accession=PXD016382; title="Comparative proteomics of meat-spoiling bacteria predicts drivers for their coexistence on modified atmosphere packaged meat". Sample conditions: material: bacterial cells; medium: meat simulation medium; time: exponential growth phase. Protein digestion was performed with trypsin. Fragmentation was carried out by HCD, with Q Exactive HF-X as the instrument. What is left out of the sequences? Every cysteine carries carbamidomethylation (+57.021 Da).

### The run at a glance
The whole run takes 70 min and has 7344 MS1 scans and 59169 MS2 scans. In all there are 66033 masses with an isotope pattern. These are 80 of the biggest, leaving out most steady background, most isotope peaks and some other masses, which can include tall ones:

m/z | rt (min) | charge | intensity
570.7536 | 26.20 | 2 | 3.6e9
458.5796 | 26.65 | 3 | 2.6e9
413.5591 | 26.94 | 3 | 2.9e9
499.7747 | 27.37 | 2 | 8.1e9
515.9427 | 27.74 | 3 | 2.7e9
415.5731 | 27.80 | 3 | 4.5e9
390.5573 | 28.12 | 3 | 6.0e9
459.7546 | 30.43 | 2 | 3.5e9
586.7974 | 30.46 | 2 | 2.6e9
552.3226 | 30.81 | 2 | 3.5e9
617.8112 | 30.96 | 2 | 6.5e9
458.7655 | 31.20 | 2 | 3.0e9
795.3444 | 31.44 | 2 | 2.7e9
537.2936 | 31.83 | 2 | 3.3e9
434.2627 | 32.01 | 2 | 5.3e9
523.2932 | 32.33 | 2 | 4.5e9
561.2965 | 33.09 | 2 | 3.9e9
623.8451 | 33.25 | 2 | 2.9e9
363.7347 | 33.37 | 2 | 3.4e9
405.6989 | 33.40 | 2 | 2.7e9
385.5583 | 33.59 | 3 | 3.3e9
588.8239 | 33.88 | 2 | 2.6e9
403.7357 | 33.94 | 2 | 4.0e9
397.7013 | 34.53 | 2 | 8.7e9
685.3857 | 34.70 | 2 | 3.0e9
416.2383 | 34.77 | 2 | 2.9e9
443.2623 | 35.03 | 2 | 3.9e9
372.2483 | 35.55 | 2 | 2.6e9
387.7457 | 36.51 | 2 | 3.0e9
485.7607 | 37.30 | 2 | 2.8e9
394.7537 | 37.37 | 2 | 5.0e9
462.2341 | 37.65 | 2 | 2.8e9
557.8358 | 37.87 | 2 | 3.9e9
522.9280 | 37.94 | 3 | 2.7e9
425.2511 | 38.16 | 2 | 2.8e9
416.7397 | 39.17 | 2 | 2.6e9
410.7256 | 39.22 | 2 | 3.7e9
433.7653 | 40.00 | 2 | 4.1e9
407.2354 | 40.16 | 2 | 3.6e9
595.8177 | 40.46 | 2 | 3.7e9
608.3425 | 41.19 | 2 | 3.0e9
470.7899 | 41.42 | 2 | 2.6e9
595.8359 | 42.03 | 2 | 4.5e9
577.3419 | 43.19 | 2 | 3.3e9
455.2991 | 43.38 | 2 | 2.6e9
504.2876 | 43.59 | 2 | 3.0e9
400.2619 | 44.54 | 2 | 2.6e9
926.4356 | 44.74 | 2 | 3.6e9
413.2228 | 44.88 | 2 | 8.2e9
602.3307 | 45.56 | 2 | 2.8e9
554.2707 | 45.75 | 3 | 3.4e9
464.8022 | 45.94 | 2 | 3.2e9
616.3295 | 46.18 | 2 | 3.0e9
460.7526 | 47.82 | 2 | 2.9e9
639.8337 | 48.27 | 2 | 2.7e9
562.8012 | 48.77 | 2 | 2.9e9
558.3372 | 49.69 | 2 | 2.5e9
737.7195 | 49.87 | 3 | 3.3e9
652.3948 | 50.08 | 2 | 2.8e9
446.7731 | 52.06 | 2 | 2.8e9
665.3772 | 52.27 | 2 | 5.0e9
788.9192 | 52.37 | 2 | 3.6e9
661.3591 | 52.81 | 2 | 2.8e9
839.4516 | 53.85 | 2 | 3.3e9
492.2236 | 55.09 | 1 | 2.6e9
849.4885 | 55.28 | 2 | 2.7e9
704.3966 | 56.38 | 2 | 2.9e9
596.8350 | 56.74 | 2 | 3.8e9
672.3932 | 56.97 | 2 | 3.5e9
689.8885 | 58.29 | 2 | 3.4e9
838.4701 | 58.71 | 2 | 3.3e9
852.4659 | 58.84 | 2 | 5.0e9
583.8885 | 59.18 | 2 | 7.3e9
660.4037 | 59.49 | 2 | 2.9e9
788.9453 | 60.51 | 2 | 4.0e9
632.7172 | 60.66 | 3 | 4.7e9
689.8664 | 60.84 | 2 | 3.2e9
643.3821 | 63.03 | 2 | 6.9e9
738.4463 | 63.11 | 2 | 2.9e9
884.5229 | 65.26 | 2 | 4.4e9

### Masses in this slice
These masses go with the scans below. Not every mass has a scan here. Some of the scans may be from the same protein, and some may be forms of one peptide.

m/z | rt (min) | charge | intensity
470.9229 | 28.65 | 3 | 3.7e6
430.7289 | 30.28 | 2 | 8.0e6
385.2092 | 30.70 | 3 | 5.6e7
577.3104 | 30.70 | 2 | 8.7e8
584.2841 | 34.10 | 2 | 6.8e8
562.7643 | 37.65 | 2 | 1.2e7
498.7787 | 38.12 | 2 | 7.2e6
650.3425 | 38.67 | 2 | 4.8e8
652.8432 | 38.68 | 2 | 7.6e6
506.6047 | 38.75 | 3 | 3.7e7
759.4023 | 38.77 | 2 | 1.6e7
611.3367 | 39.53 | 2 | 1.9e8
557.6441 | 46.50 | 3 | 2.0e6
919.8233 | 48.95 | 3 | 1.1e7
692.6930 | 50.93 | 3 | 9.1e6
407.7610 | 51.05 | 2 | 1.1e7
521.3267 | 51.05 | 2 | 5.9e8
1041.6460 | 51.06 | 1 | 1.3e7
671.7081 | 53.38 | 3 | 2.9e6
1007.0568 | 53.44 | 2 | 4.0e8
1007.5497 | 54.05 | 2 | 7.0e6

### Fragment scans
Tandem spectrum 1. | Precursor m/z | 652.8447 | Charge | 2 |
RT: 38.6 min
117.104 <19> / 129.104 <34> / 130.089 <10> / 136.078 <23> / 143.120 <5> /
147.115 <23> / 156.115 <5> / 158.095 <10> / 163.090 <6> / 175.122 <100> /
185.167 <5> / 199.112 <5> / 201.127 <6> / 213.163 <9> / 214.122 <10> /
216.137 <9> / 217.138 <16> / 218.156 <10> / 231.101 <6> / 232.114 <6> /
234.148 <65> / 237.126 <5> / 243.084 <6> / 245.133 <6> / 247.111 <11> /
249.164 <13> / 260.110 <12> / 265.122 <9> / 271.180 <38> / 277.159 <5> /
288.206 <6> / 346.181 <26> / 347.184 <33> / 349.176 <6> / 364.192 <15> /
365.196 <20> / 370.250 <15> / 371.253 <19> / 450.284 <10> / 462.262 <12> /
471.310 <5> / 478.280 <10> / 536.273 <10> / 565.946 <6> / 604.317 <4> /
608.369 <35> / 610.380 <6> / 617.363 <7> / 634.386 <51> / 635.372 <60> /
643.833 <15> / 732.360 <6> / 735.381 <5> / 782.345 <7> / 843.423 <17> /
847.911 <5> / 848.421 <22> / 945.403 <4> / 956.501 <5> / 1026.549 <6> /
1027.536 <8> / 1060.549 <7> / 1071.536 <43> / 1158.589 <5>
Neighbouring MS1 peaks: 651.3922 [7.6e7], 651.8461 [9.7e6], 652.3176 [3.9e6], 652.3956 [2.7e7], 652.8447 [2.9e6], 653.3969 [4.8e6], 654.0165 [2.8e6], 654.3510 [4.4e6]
ID: PFNNRVDLDSK (confidence 0.99)
Protein: Peptide ABC transporter substrate-binding protein (oppA, A0A1D2KMJ9)
What each peak is: 129.104 y1-H2O | 130.089 y1-NH3 | 147.115 y1 | 216.137 y2-H2O | 217.138 a2 | 234.148 y2 | 245.133 b2 | 349.176 y3 | 462.262 y4 | 536.273 b9^2+ | 604.317 y10^2+ | 643.833 precursor-H2O^2+ | 843.423 b7 | 956.501 b8 | 1060.549 y9 | 1071.536 b9

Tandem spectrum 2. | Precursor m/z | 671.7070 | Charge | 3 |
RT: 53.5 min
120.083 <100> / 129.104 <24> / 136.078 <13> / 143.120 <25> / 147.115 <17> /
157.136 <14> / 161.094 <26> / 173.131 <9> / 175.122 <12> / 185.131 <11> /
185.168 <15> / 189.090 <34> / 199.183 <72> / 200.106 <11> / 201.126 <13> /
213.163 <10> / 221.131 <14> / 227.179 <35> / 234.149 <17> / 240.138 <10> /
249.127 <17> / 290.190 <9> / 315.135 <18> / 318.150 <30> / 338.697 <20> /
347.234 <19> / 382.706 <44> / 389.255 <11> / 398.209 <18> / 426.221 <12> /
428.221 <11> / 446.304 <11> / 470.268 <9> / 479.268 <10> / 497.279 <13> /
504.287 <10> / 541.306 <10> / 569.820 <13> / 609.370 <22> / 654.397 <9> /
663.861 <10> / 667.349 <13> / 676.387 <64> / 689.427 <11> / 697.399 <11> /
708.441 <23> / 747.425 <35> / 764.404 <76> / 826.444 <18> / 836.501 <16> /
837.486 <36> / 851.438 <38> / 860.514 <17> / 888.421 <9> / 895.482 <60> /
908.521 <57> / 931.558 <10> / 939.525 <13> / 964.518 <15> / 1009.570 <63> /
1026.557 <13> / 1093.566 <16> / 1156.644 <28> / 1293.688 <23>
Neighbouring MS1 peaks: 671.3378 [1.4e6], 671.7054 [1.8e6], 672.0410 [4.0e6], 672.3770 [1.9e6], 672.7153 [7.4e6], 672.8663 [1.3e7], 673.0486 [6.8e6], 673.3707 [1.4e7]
ID: AQDILINQDAAIAPIYQR (confidence 0.90)
Protein: Peptide ABC transporter substrate-binding protein (oppA, A0A1D2KMJ9)
What each peak is: 136.078 Y immonium | 175.122 y1 | 200.106 b2 | 315.135 b3 | 338.697 y5^2+ | 428.221 b4 | 541.306 b5 | 654.397 b6 | 676.387 y5 | 747.425 y6 | 860.514 y7 | 931.558 y8

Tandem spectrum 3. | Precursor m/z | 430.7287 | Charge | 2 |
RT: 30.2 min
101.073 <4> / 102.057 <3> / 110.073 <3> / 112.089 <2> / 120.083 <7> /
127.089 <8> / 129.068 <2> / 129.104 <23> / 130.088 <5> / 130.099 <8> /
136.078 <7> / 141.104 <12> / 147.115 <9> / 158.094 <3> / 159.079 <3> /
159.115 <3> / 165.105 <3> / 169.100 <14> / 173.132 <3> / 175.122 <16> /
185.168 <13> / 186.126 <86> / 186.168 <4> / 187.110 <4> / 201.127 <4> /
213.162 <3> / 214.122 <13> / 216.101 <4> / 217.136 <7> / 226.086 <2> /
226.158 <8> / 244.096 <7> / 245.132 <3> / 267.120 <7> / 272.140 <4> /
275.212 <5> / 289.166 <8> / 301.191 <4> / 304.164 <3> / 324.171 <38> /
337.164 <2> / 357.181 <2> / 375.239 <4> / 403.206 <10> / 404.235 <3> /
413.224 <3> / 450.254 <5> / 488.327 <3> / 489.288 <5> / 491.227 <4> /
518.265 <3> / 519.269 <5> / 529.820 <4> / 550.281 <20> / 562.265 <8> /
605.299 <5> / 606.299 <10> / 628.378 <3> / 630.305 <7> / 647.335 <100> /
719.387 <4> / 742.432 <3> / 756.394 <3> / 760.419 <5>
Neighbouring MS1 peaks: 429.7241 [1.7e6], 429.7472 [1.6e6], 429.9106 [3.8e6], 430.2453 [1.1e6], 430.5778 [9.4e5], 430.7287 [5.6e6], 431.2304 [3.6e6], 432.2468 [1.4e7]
ID: NVPFNNR (confidence 0.98)
Protein: Peptide ABC transporter substrate-binding protein (oppA, A0A1D2KMJ9)
What each peak is: 112.089 R-NH3 immonium | 120.083 F immonium | 158.094 y1-NH3 | 175.122 y1 | 186.126 a2 | 214.122 b2 | 217.136 int(PF-CO) | 245.132 int(PF) | 272.140 y2-NH3 | 289.166 y2 | 324.171 y5^2+ | 403.206 y3 | 550.281 y4 | 630.305 y5-NH3 | 647.335 y5

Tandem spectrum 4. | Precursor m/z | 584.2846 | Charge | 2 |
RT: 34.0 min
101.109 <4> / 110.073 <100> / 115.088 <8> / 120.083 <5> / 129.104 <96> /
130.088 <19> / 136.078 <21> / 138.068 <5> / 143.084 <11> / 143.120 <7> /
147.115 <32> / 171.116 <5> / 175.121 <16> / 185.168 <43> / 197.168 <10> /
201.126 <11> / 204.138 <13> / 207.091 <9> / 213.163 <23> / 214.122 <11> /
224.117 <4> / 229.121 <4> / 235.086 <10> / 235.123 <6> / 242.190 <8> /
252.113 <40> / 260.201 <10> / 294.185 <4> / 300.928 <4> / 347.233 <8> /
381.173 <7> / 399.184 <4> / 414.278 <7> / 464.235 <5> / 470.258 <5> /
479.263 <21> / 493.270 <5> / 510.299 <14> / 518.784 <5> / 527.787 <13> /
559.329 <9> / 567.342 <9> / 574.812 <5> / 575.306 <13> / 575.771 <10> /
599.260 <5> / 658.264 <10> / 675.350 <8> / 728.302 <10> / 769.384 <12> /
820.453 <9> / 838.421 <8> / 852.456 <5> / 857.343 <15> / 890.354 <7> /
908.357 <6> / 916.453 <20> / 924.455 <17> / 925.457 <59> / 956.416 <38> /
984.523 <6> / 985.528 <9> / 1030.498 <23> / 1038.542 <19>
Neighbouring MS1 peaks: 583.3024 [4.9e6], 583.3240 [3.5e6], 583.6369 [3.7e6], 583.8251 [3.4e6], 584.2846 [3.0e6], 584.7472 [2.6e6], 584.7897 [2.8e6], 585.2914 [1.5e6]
ID: HNFGSDYSLK (confidence 0.99)
Protein: Peptide ABC transporter substrate-binding protein (oppA, A0A1D2KMJ9)
What each peak is: 101.109 K immonium | 110.073 H immonium | 120.083 F immonium | 129.104 y1-H2O | 130.088 y1-NH3 | 136.078 Y immonium | 147.115 y1 | 224.117 a2 | 235.086 b2-NH3 | 242.190 y2-H2O | 252.113 b2 | 260.201 y2 | 347.233 y3 | 381.173 b3-H2O | 399.184 b3 | 493.270 y4-NH3 | 510.299 y4 | 575.771 precursor-NH3^2+ | 658.264 b6 | 769.384 y7 | 890.354 b8-H2O | 916.453 y8 | 1030.498 y9

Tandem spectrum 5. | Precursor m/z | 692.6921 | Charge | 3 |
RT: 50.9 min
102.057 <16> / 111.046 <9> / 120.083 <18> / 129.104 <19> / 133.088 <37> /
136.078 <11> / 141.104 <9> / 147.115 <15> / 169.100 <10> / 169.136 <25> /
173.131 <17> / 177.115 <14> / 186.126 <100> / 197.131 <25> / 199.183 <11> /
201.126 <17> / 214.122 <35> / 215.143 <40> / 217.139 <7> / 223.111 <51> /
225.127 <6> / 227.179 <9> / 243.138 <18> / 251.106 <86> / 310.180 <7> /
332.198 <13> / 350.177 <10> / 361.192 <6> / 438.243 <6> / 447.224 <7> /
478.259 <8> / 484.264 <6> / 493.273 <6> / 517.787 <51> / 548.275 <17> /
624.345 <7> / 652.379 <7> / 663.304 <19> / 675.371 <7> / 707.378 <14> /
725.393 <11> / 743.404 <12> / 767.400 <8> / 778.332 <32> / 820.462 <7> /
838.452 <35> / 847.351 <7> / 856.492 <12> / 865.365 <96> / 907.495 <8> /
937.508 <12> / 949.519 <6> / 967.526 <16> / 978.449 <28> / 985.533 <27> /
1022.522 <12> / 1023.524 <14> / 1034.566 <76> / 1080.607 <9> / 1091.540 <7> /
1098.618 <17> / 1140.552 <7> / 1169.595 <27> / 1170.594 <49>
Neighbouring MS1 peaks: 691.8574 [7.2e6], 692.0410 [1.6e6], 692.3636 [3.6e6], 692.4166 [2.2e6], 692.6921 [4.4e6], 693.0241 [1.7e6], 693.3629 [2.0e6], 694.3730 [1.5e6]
ID: EIGDKVTIELLSDDTDNAK (confidence 0.99)
Protein: Peptide ABC transporter substrate-binding protein (oppA, A0A1D2KMJ9)
What each peak is: 102.057 a1 | 129.104 y1-H2O | 147.115 y1 | 201.126 y2-NH3 | 215.143 a2 | 225.127 b2-H2O | 243.138 b2 | 332.198 y3 | 447.224 y4 | 484.264 b9-H2O^2+ | 493.273 b9^2+ | 548.275 y5 | 624.345 b6-H2O | 663.304 y6 | 725.393 b7-H2O | 743.404 b7 | 767.400 y14^2+ | 778.332 y7 | 847.351 y8-H2O | 856.492 b8 | 865.365 y8 | 967.526 b9-H2O | 978.449 y9 | 985.533 b9 | 1080.607 b10-H2O | 1091.540 y10 | 1098.618 b10

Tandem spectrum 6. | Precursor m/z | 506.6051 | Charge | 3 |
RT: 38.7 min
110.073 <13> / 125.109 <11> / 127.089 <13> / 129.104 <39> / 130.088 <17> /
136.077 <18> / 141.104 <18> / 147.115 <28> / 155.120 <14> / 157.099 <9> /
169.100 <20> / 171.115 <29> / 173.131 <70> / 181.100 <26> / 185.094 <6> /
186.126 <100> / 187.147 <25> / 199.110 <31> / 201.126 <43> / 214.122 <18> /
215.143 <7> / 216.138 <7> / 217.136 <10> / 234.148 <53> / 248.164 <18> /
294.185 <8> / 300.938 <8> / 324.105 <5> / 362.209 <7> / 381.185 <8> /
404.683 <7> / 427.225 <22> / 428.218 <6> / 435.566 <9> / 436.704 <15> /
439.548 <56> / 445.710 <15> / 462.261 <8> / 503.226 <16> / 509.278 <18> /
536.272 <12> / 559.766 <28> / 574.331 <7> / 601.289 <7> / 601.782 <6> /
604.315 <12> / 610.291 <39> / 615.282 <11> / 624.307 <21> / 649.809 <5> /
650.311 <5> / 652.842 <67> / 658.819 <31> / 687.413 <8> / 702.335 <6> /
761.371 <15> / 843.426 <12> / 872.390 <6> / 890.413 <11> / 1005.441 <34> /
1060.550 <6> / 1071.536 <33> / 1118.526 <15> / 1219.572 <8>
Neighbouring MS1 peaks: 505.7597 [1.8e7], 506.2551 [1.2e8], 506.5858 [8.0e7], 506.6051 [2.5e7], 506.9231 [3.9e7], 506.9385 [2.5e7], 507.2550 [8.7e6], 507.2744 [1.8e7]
Compared with scan 1, the neutral mass is about 213.12 Da heavier. Shared peaks include scan 1's y1, y2, y4, y9 and y10^2+.
ID: NVPFNNRVDLDSK (confidence 0.99)
Protein: Peptide ABC transporter substrate-binding protein (oppA, A0A1D2KMJ9)
What each peak is: 129.104 y1-H2O | 130.088 y1-NH3 | 147.115 y1 | 186.126 a2 | 214.122 b2 | 216.138 y2-H2O | 234.148 y2 | 435.566 y11^3+ | 462.261 y4 | 604.315 y10^2+ | 652.842 y11^2+ | 1060.550 y9
Likely co-fragmented peptide: LSPTIDEHDFNTK [z=3] - 201.126 b2 | 248.164 y2 | 362.209 y3 | 509.278 y4 | 624.307 y5 | 761.371 y6 | 890.413 y7 | 1005.441 y8 | 1118.526 y9 | 1219.572 y10

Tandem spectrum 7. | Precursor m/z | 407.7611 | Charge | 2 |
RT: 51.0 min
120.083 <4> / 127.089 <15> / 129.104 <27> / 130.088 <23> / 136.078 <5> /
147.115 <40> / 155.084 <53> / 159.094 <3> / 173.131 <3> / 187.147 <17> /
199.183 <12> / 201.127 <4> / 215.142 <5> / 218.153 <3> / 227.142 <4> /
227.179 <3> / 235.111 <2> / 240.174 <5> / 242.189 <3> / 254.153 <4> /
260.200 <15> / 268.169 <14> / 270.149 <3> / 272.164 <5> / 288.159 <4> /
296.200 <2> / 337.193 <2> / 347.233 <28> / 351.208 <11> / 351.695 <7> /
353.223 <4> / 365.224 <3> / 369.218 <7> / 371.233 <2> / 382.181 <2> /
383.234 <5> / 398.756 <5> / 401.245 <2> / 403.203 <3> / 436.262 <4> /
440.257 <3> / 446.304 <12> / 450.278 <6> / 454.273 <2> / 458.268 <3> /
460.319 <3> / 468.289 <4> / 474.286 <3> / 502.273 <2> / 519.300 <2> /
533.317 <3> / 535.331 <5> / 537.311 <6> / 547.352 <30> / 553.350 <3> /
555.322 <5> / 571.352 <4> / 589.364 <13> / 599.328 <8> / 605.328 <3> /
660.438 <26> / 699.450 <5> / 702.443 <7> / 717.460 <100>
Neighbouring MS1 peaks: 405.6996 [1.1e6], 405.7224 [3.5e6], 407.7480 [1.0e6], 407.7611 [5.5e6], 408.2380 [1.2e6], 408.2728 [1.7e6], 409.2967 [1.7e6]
ID: PGLTVSLK (confidence 0.99)
Protein: Peptide ABC transporter substrate-binding protein (oppA, A0A1D2KMJ9)
What each peak is: 127.089 a2 | 129.104 y1-H2O | 130.088 y1-NH3 | 147.115 y1 | 155.084 b2 | 173.131 int(TV-CO) | 201.127 int(TV) | 215.142 y4-NH3^2+ | 240.174 a3 | 242.189 y2-H2O | 254.153 int(GLT-H2O) | 260.200 y2 | 268.169 b3 | 270.149 int(TVS-H2O) | 272.164 int(GLT) | 288.159 int(TVS) | 347.233 y3 | 351.208 b4-H2O | 369.218 b4 | 371.233 int(GLTV) | 398.756 precursor-H2O^2+ | 401.245 int(LTVS) | 446.304 y4 | 450.278 b5-H2O | 468.289 b5 | 537.311 b6-H2O | 547.352 y5 | 555.322 b6 | 660.438 y6 | 699.450 y7-H2O | 717.460 y7

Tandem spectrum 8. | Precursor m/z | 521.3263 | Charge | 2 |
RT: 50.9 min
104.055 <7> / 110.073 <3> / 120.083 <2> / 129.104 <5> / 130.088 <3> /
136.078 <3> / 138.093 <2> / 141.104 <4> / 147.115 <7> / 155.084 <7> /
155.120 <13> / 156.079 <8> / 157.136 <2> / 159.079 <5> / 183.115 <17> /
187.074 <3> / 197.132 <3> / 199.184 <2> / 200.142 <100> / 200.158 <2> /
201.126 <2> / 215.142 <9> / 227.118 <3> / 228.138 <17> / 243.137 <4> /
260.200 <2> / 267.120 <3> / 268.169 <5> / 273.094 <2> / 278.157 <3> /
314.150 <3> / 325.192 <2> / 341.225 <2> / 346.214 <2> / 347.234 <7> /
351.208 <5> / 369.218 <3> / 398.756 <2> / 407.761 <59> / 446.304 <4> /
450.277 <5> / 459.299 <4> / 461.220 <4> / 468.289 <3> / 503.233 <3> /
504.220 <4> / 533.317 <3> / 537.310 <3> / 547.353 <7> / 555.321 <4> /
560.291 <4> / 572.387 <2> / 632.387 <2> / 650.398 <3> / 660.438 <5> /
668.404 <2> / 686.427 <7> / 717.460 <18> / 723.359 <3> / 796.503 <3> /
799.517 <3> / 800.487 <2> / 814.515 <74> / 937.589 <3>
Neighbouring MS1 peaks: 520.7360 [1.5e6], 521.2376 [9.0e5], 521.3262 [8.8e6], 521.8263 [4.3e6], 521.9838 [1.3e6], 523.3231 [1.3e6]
Compared with scan 7, the neutral mass is about 227.13 Da heavier. The two peak together, so the shorter may have broken off the longer in the ion source. Shared peaks include that scan's y1, y2, y3, y4, y5, y6 and y7.
ID: NLPGLTVSLK (confidence 0.99)
Protein: Peptide ABC transporter substrate-binding protein (oppA, A0A1D2KMJ9)
What each peak is: 129.104 y1-H2O | 130.088 y1-NH3 | 147.115 y1 | 155.084 int(PG) | 183.115 int(TV-H2O) | 197.132 int(LT-H2O) | 200.142 a2 | 201.126 int(TV) | 215.142 int(LT) | 228.138 b2 | 260.200 y2 | 268.169 int(LPG) | 325.192 b3 | 347.234 y3 | 369.218 int(PGLT) | 398.756 y8-H2O^2+ | 407.761 y8^2+ | 446.304 y4 | 468.289 int(PGLTV) | 547.353 y5 | 555.321 int(PGLTVS) | 660.438 y6 | 717.460 y7 | 796.503 y8-H2O | 814.515 y8

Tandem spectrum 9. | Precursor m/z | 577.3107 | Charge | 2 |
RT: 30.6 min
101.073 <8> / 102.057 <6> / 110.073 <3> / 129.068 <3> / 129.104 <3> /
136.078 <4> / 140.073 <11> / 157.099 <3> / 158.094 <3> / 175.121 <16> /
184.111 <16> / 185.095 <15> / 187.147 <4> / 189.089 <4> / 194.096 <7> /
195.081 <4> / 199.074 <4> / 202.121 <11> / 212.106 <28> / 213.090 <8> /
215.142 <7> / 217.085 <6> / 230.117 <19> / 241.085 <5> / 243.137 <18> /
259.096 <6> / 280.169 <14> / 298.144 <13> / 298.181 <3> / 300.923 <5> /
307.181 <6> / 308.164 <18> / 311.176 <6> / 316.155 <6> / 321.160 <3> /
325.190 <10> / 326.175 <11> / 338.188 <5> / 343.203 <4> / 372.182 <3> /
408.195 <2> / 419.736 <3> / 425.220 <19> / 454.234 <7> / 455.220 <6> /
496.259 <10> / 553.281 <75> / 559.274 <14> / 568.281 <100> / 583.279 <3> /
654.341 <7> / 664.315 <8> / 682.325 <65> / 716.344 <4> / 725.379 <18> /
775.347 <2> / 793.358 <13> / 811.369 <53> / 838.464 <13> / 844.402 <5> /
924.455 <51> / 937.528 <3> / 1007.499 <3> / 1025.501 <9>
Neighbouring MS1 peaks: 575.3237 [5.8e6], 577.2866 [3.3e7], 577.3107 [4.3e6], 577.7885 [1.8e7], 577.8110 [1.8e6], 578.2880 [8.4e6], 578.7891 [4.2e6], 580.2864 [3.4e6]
ID: DTVLANEHVR (confidence 0.90)
Protein: Peptide ABC transporter substrate-binding protein (oppA, A0A1D2KMJ9)
What each peak is: 102.057 E immonium | 110.073 H immonium | 158.094 y1-NH3 | 175.121 y1 | 189.089 a2 | 199.074 b2-H2O | 217.085 b2 | 298.144 b3-H2O | 316.155 b3 | 419.736 y7^2+ | 654.341 y5 | 725.379 y6 | 838.464 y7 | 937.528 y8
Likely co-fragmented peptide: QTLEEGASYR [z=2] - 230.117 b2 | 338.188 y2 | 343.203 b3 | 425.220 y3 | 496.259 y4 | 553.281 y5 | 682.325 y6 | 811.369 y7 | 924.455 y8 | 1025.501 y9

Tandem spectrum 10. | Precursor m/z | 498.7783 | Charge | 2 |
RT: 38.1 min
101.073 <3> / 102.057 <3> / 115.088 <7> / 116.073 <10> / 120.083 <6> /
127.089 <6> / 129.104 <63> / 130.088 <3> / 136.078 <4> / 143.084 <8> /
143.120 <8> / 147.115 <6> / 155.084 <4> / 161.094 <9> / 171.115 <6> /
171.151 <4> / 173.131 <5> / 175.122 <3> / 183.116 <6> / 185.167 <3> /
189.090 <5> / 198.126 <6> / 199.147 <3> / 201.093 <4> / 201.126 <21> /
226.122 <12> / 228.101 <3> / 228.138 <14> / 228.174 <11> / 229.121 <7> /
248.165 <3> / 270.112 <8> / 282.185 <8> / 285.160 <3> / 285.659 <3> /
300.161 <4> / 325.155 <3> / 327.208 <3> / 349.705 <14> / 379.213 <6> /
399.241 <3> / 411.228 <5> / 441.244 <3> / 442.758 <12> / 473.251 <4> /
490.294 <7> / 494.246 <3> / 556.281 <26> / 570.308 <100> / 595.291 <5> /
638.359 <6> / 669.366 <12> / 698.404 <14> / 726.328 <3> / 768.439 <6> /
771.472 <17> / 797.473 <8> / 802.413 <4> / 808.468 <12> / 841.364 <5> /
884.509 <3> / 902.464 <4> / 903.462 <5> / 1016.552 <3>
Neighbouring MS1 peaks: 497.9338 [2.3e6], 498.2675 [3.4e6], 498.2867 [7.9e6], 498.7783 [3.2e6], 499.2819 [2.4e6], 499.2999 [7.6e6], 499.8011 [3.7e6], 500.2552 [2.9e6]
ID: STGINLYTK (confidence 0.85)
Protein: Peptide ABC transporter substrate-binding protein (oppA, A0A1D2KMJ9)
What each peak is: 129.104 y1-H2O | 130.088 y1-NH3 | 136.078 Y immonium | 147.115 y1 | 161.094 a2 | 189.090 b2 | 228.101 b3-H2O | 248.165 y2 | 411.228 y3 | 638.359 y5 | 808.468 y7

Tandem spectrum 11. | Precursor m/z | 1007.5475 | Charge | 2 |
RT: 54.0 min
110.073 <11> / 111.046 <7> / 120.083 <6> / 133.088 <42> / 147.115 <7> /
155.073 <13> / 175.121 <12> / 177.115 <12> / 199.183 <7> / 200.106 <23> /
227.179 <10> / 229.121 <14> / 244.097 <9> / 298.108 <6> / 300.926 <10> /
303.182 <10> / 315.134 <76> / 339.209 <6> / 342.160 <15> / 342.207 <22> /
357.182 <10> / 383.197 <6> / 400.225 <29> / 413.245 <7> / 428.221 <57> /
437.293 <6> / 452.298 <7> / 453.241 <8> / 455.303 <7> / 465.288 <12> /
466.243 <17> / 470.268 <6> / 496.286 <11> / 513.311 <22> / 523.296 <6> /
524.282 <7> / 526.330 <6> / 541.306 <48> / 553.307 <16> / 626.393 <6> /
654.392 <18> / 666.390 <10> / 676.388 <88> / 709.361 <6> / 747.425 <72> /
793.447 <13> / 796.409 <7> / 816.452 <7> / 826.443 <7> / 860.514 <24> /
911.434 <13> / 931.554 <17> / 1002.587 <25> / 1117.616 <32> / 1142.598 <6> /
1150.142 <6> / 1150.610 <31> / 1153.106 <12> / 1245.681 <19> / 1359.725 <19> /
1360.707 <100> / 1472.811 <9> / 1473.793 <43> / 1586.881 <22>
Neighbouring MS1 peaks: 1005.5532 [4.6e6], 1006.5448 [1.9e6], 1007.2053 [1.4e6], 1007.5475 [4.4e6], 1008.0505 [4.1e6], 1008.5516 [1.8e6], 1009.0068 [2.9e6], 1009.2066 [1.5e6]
Compared with scan 2, the neutral mass is about 0.98 Da heavier. The peaks in common include that scan's b4, b5, b6, y1, y5, y6, y7 and y8.
ID: AQDILIN(+0.98)QDAAIAPIYQR (confidence 0.99)
Protein: Peptide ABC transporter substrate-binding protein (oppA, A0A1D2KMJ9)
What each peak is: 175.121 y1 | 199.183 int(IL-CO) | 200.106 b2 | 227.179 int(IL) | 229.121 int(DI) | 244.097 int(QD) | 298.108 b3-NH3 | 303.182 y2 | 315.134 b3 | 342.207 int(DIL) | 357.182 int(QDI) | 400.225 a4 | 428.221 b4 | 466.243 y3 | 470.268 int(QDIL) | 513.311 a5 | 523.296 b5-H2O | 524.282 b5-NH3 | 541.306 b5 | 626.393 a6 | 654.392 b6 | 676.388 y5 | 747.425 y6 | 860.514 y7 | 931.554 y8 | 1002.587 y9 | 1117.616 y10 | 1245.681 y11 | 1360.707 y12 | 1473.793 y13 | 1586.881 y14

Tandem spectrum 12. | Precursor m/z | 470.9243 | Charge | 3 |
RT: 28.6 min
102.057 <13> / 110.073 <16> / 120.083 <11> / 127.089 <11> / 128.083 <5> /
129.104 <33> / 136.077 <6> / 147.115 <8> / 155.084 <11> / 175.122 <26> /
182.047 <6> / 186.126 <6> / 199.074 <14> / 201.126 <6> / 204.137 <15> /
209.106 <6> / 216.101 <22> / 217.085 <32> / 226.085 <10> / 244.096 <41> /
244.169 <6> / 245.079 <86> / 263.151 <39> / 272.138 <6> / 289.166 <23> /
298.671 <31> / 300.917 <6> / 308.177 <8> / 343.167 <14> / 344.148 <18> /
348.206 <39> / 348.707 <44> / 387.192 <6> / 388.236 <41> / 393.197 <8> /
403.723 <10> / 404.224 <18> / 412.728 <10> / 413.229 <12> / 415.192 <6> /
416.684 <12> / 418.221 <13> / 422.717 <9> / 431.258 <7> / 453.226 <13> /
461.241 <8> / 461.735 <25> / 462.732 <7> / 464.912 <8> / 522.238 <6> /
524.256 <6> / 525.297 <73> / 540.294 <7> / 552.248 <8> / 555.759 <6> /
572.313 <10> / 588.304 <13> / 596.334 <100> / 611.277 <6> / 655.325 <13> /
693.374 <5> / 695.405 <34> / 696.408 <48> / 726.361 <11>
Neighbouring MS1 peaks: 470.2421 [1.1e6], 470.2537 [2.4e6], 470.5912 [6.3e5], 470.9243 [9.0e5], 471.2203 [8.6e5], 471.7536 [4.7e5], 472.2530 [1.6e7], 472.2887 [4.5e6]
ID: AGKDTVLAN(+0.98)EHVR (confidence 0.60)
Protein: Peptide ABC transporter substrate-binding protein (oppA, A0A1D2KMJ9), if the peptide is right
What each peak is: 102.057 E immonium | 110.073 H immonium | 120.083 b3-H2O^2+ | 175.122 y1 | 540.294 y4 | 572.313 b6 | 655.325 y5 | 726.361 y6

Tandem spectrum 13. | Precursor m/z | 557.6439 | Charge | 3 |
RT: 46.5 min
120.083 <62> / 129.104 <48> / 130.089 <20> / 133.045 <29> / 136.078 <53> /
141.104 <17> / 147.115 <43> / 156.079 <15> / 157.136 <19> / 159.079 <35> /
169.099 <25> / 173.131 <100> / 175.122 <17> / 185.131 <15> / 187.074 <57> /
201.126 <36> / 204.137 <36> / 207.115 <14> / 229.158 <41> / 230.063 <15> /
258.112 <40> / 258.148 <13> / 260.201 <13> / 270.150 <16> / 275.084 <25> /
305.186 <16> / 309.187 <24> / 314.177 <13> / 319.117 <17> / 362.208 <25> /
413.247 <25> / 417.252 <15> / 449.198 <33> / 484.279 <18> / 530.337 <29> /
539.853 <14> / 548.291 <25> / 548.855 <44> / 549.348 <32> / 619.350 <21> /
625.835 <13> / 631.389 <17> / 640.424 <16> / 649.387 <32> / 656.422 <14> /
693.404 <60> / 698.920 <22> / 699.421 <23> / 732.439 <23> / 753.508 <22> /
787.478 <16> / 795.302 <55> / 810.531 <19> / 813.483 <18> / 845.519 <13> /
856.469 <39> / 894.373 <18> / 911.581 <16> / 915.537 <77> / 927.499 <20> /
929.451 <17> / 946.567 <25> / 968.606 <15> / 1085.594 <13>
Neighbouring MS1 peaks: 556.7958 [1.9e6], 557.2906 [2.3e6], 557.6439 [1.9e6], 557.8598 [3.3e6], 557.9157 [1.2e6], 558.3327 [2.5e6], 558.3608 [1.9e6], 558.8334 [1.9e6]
ID: CNVTNRLPVDEIIK (confidence 0.90)
Protein: NAD(P)/FAD-dependent oxidoreductase (CNY62_09535, A0A1D2KAW5)
What each peak is: 129.104 y1-H2O | 130.089 y1-NH3 | 133.045 a1 | 147.115 y1 | 260.201 y2 | 275.084 b2 | 309.187 y5^2+ | 649.387 y11^2+ | 698.920 y12^2+ | 699.421 y12^2+ isotope | 813.483 y7
Likely co-fragmented peptide: RLGISLLGTGK [z=2] - 204.137 y2 | 305.186 y3 | 362.208 y4 | 640.424 b6 | 753.508 b7 | 810.531 b8 | 845.519 y9 | 911.581 b9 | 968.606 b10

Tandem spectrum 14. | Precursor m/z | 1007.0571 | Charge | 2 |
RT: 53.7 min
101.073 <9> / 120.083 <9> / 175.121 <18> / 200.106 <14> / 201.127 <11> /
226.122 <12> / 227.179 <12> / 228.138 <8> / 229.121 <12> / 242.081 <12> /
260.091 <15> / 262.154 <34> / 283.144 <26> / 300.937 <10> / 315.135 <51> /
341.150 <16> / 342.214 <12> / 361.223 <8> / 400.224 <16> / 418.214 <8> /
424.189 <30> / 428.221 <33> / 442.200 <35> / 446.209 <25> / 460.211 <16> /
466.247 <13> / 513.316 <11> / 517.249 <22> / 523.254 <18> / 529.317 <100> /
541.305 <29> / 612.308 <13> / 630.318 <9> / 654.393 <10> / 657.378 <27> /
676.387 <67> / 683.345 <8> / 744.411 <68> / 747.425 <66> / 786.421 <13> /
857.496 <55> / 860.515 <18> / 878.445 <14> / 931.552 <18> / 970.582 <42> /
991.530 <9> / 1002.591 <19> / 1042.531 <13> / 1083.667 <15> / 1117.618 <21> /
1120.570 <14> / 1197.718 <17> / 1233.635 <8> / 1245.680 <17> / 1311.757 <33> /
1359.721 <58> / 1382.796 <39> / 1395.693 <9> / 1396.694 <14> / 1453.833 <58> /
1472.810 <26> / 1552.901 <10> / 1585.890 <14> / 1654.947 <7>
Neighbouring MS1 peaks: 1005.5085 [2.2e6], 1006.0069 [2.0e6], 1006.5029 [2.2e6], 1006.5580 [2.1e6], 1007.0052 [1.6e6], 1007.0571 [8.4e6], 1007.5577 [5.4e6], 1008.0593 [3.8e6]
Same neutral mass as scan 2, at another charge and at about the same time. Shared peaks include that scan's b4, b5, b6, y1, y5, y6, y7 and y8.
ID: AQDILINQDAAIAPIYQR (confidence 0.99)
Protein: Peptide ABC transporter substrate-binding protein (oppA, A0A1D2KMJ9)
What each peak is: 101.073 Q immonium | 175.121 y1 | 200.106 b2 | 315.135 b3 | 400.224 a4 | 428.221 b4 | 466.247 y3 | 541.305 b5 | 654.393 b6 | 676.387 y5 | 747.425 y6 | 860.515 y7 | 931.552 y8 | 1002.591 y9 | 1117.618 y10 | 1245.680 y11 | 1359.721 y12 | 1472.810 y13 | 1585.890 y14
Likely co-fragmented peptide: DGSVTVAANNLLLSQPAVSR [z=2] - 260.091 b3 | 262.154 y2 | 361.223 y3 | 460.211 b5 | 529.317 y5 | 630.318 b7 | 657.378 y6 | 744.411 y7 | 857.496 y8 | 970.582 y9 | 1042.531 b11 | 1083.667 y10 | 1197.718 y11 | 1311.757 y12 | 1382.796 y13 | 1453.833 y14 | 1552.901 y15

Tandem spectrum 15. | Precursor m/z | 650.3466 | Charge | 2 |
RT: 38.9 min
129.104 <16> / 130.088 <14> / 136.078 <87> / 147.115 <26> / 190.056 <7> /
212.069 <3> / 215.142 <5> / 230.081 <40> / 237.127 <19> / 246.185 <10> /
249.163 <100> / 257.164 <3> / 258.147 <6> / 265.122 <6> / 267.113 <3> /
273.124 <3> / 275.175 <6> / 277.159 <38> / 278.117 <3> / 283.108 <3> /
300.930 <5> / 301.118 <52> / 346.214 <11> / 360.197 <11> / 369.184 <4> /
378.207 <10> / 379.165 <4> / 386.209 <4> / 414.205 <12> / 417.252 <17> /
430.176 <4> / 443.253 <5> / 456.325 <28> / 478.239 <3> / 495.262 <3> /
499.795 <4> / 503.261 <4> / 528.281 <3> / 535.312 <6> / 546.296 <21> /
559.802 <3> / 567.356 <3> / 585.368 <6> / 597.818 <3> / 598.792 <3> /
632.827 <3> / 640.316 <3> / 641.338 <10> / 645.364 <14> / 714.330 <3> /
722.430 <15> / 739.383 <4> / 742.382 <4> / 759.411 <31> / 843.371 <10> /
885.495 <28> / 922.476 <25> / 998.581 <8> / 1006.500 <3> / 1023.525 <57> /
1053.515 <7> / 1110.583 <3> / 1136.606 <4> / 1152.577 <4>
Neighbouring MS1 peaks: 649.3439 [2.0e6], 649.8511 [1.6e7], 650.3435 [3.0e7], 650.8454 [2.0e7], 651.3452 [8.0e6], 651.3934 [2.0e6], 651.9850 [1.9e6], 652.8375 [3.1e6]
ID: YLTYNVEAAQK (confidence 0.90)
Protein: Peptide ABC transporter substrate-binding protein (oppA, A0A1D2KMJ9)
What each peak is: 129.104 y1-H2O | 130.088 y1-NH3 | 136.078 Y immonium | 147.115 y1 | 215.142 int(LT) | 237.127 int(TY-CO) | 249.163 a2 | 257.164 y2-H2O | 258.147 y2-NH3 | 265.122 int(TY) | 275.175 y2 | 277.159 b2 | 278.117 int(YN) | 346.214 y3 | 360.197 b3-H2O | 378.207 b3 | 379.165 int(TYN) | 414.205 int(NVEA) | 417.252 y4 | 478.239 int(TYNV) | 503.261 y9-H2O^2+ | 528.281 y5-H2O | 546.296 y5 | 559.802 y10-H2O^2+ | 641.338 precursor-H2O^2+ | 645.364 y6 | 742.382 y7-NH3 | 759.411 y7 | 922.476 y8 | 1006.500 y9-NH3 | 1023.525 y9 | 1136.606 y10

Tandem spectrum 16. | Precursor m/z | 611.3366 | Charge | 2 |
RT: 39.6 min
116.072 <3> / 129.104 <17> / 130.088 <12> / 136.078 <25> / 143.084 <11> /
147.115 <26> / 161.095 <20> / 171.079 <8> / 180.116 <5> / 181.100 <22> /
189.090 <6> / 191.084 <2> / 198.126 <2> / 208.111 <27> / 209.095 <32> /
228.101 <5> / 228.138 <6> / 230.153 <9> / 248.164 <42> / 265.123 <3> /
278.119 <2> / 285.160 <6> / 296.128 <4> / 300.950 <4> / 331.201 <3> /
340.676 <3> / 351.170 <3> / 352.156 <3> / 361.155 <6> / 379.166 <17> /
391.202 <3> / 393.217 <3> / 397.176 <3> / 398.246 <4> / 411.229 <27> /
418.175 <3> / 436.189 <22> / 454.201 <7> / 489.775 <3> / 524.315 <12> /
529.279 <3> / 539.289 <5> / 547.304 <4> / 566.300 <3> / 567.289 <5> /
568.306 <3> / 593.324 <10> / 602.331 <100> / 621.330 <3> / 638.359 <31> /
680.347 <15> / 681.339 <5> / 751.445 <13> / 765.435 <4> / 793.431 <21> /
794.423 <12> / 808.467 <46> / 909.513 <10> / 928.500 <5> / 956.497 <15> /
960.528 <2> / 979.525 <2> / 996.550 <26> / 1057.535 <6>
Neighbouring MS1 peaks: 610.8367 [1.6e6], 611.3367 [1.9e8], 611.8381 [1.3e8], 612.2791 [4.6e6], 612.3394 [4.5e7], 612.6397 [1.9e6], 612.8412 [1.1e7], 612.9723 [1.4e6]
Relative to scan 10, the neutral mass is about 225.12 Da heavier. Shared peaks include that scan's y1, y2, y3, y5 and y7.
ID: QPSTGINLYTK (confidence 0.99)
Protein: Peptide ABC transporter substrate-binding protein (oppA, A0A1D2KMJ9)
What each peak is: 129.104 y1-H2O | 130.088 y1-NH3 | 136.078 Y immonium | 147.115 y1 | 161.095 int(ST-CO) | 171.079 int(ST-H2O) | 189.090 int(ST) | 198.126 a2 | 208.111 b2-H2O | 209.095 b2-NH3 | 228.138 int(IN) | 230.153 y2-H2O | 248.164 y2 | 265.123 int(YT) | 285.160 a3 | 296.128 b3-NH3 | 391.202 int(NLY) | 393.217 y3-H2O | 397.176 b4-NH3 | 398.246 int(GINL) | 411.229 y3 | 454.201 b5-NH3 | 489.775 y9-H2O^2+ | 524.315 y4 | 547.304 y10^2+ | 566.300 b6-H2O | 567.289 b6-NH3 | 602.331 precursor-H2O^2+ | 621.330 y5-NH3 | 638.359 y5 | 680.347 b7-H2O | 751.445 y6 | 793.431 b8-H2O | 808.467 y7 | 909.513 y8 | 956.497 b9-H2O | 979.525 y9-NH3 | 996.550 y9

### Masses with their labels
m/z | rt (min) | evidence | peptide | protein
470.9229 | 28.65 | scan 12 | AGKDTVLAN(+0.98)EHVR (uncertain) | oppA, if the peptide is right
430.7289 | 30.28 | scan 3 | NVPFNNR | oppA
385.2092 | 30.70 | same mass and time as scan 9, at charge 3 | DTVLANEHVR | oppA
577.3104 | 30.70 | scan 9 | DTVLANEHVR | oppA
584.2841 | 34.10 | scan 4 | HNFGSDYSLK | oppA
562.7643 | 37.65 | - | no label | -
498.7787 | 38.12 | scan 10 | STGINLYTK | oppA
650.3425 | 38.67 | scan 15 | YLTYNVEAAQK | oppA
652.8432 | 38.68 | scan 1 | PFNNRVDLDSK | oppA
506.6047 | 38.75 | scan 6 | NVPFNNRVDLDSK | oppA
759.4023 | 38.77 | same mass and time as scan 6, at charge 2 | NVPFNNRVDLDSK | oppA
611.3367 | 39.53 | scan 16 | QPSTGINLYTK | oppA
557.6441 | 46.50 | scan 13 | CNVTNRLPVDEIIK | NAD(P)/FAD-dependent oxidoreductase (A0A1D2KAW5)
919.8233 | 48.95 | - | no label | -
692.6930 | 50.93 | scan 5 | EIGDKVTIELLSDDTDNAK | oppA
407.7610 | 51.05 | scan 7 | PGLTVSLK | oppA
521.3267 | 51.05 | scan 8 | NLPGLTVSLK | oppA
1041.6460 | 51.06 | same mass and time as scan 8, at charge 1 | NLPGLTVSLK | oppA
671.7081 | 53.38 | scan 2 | AQDILINQDAAIAPIYQR | oppA
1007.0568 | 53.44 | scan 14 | AQDILINQDAAIAPIYQR | oppA
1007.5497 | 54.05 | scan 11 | AQDILIN(+0.98)QDAAIAPIYQR | oppA

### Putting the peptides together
- Scans 1, 2, 3, 4, 5, 6, 7, 8, 9, 10, 11, 14, 15 and 16: 12 peptides of Peptide ABC transporter substrate-binding protein (oppA, A0A1D2KMJ9). These scans cover residues 257-267, 310-319, 371-381, 389-407, 420-442, 507-524 and 540-549 of its 554 residues. Scan 12 may belong here too.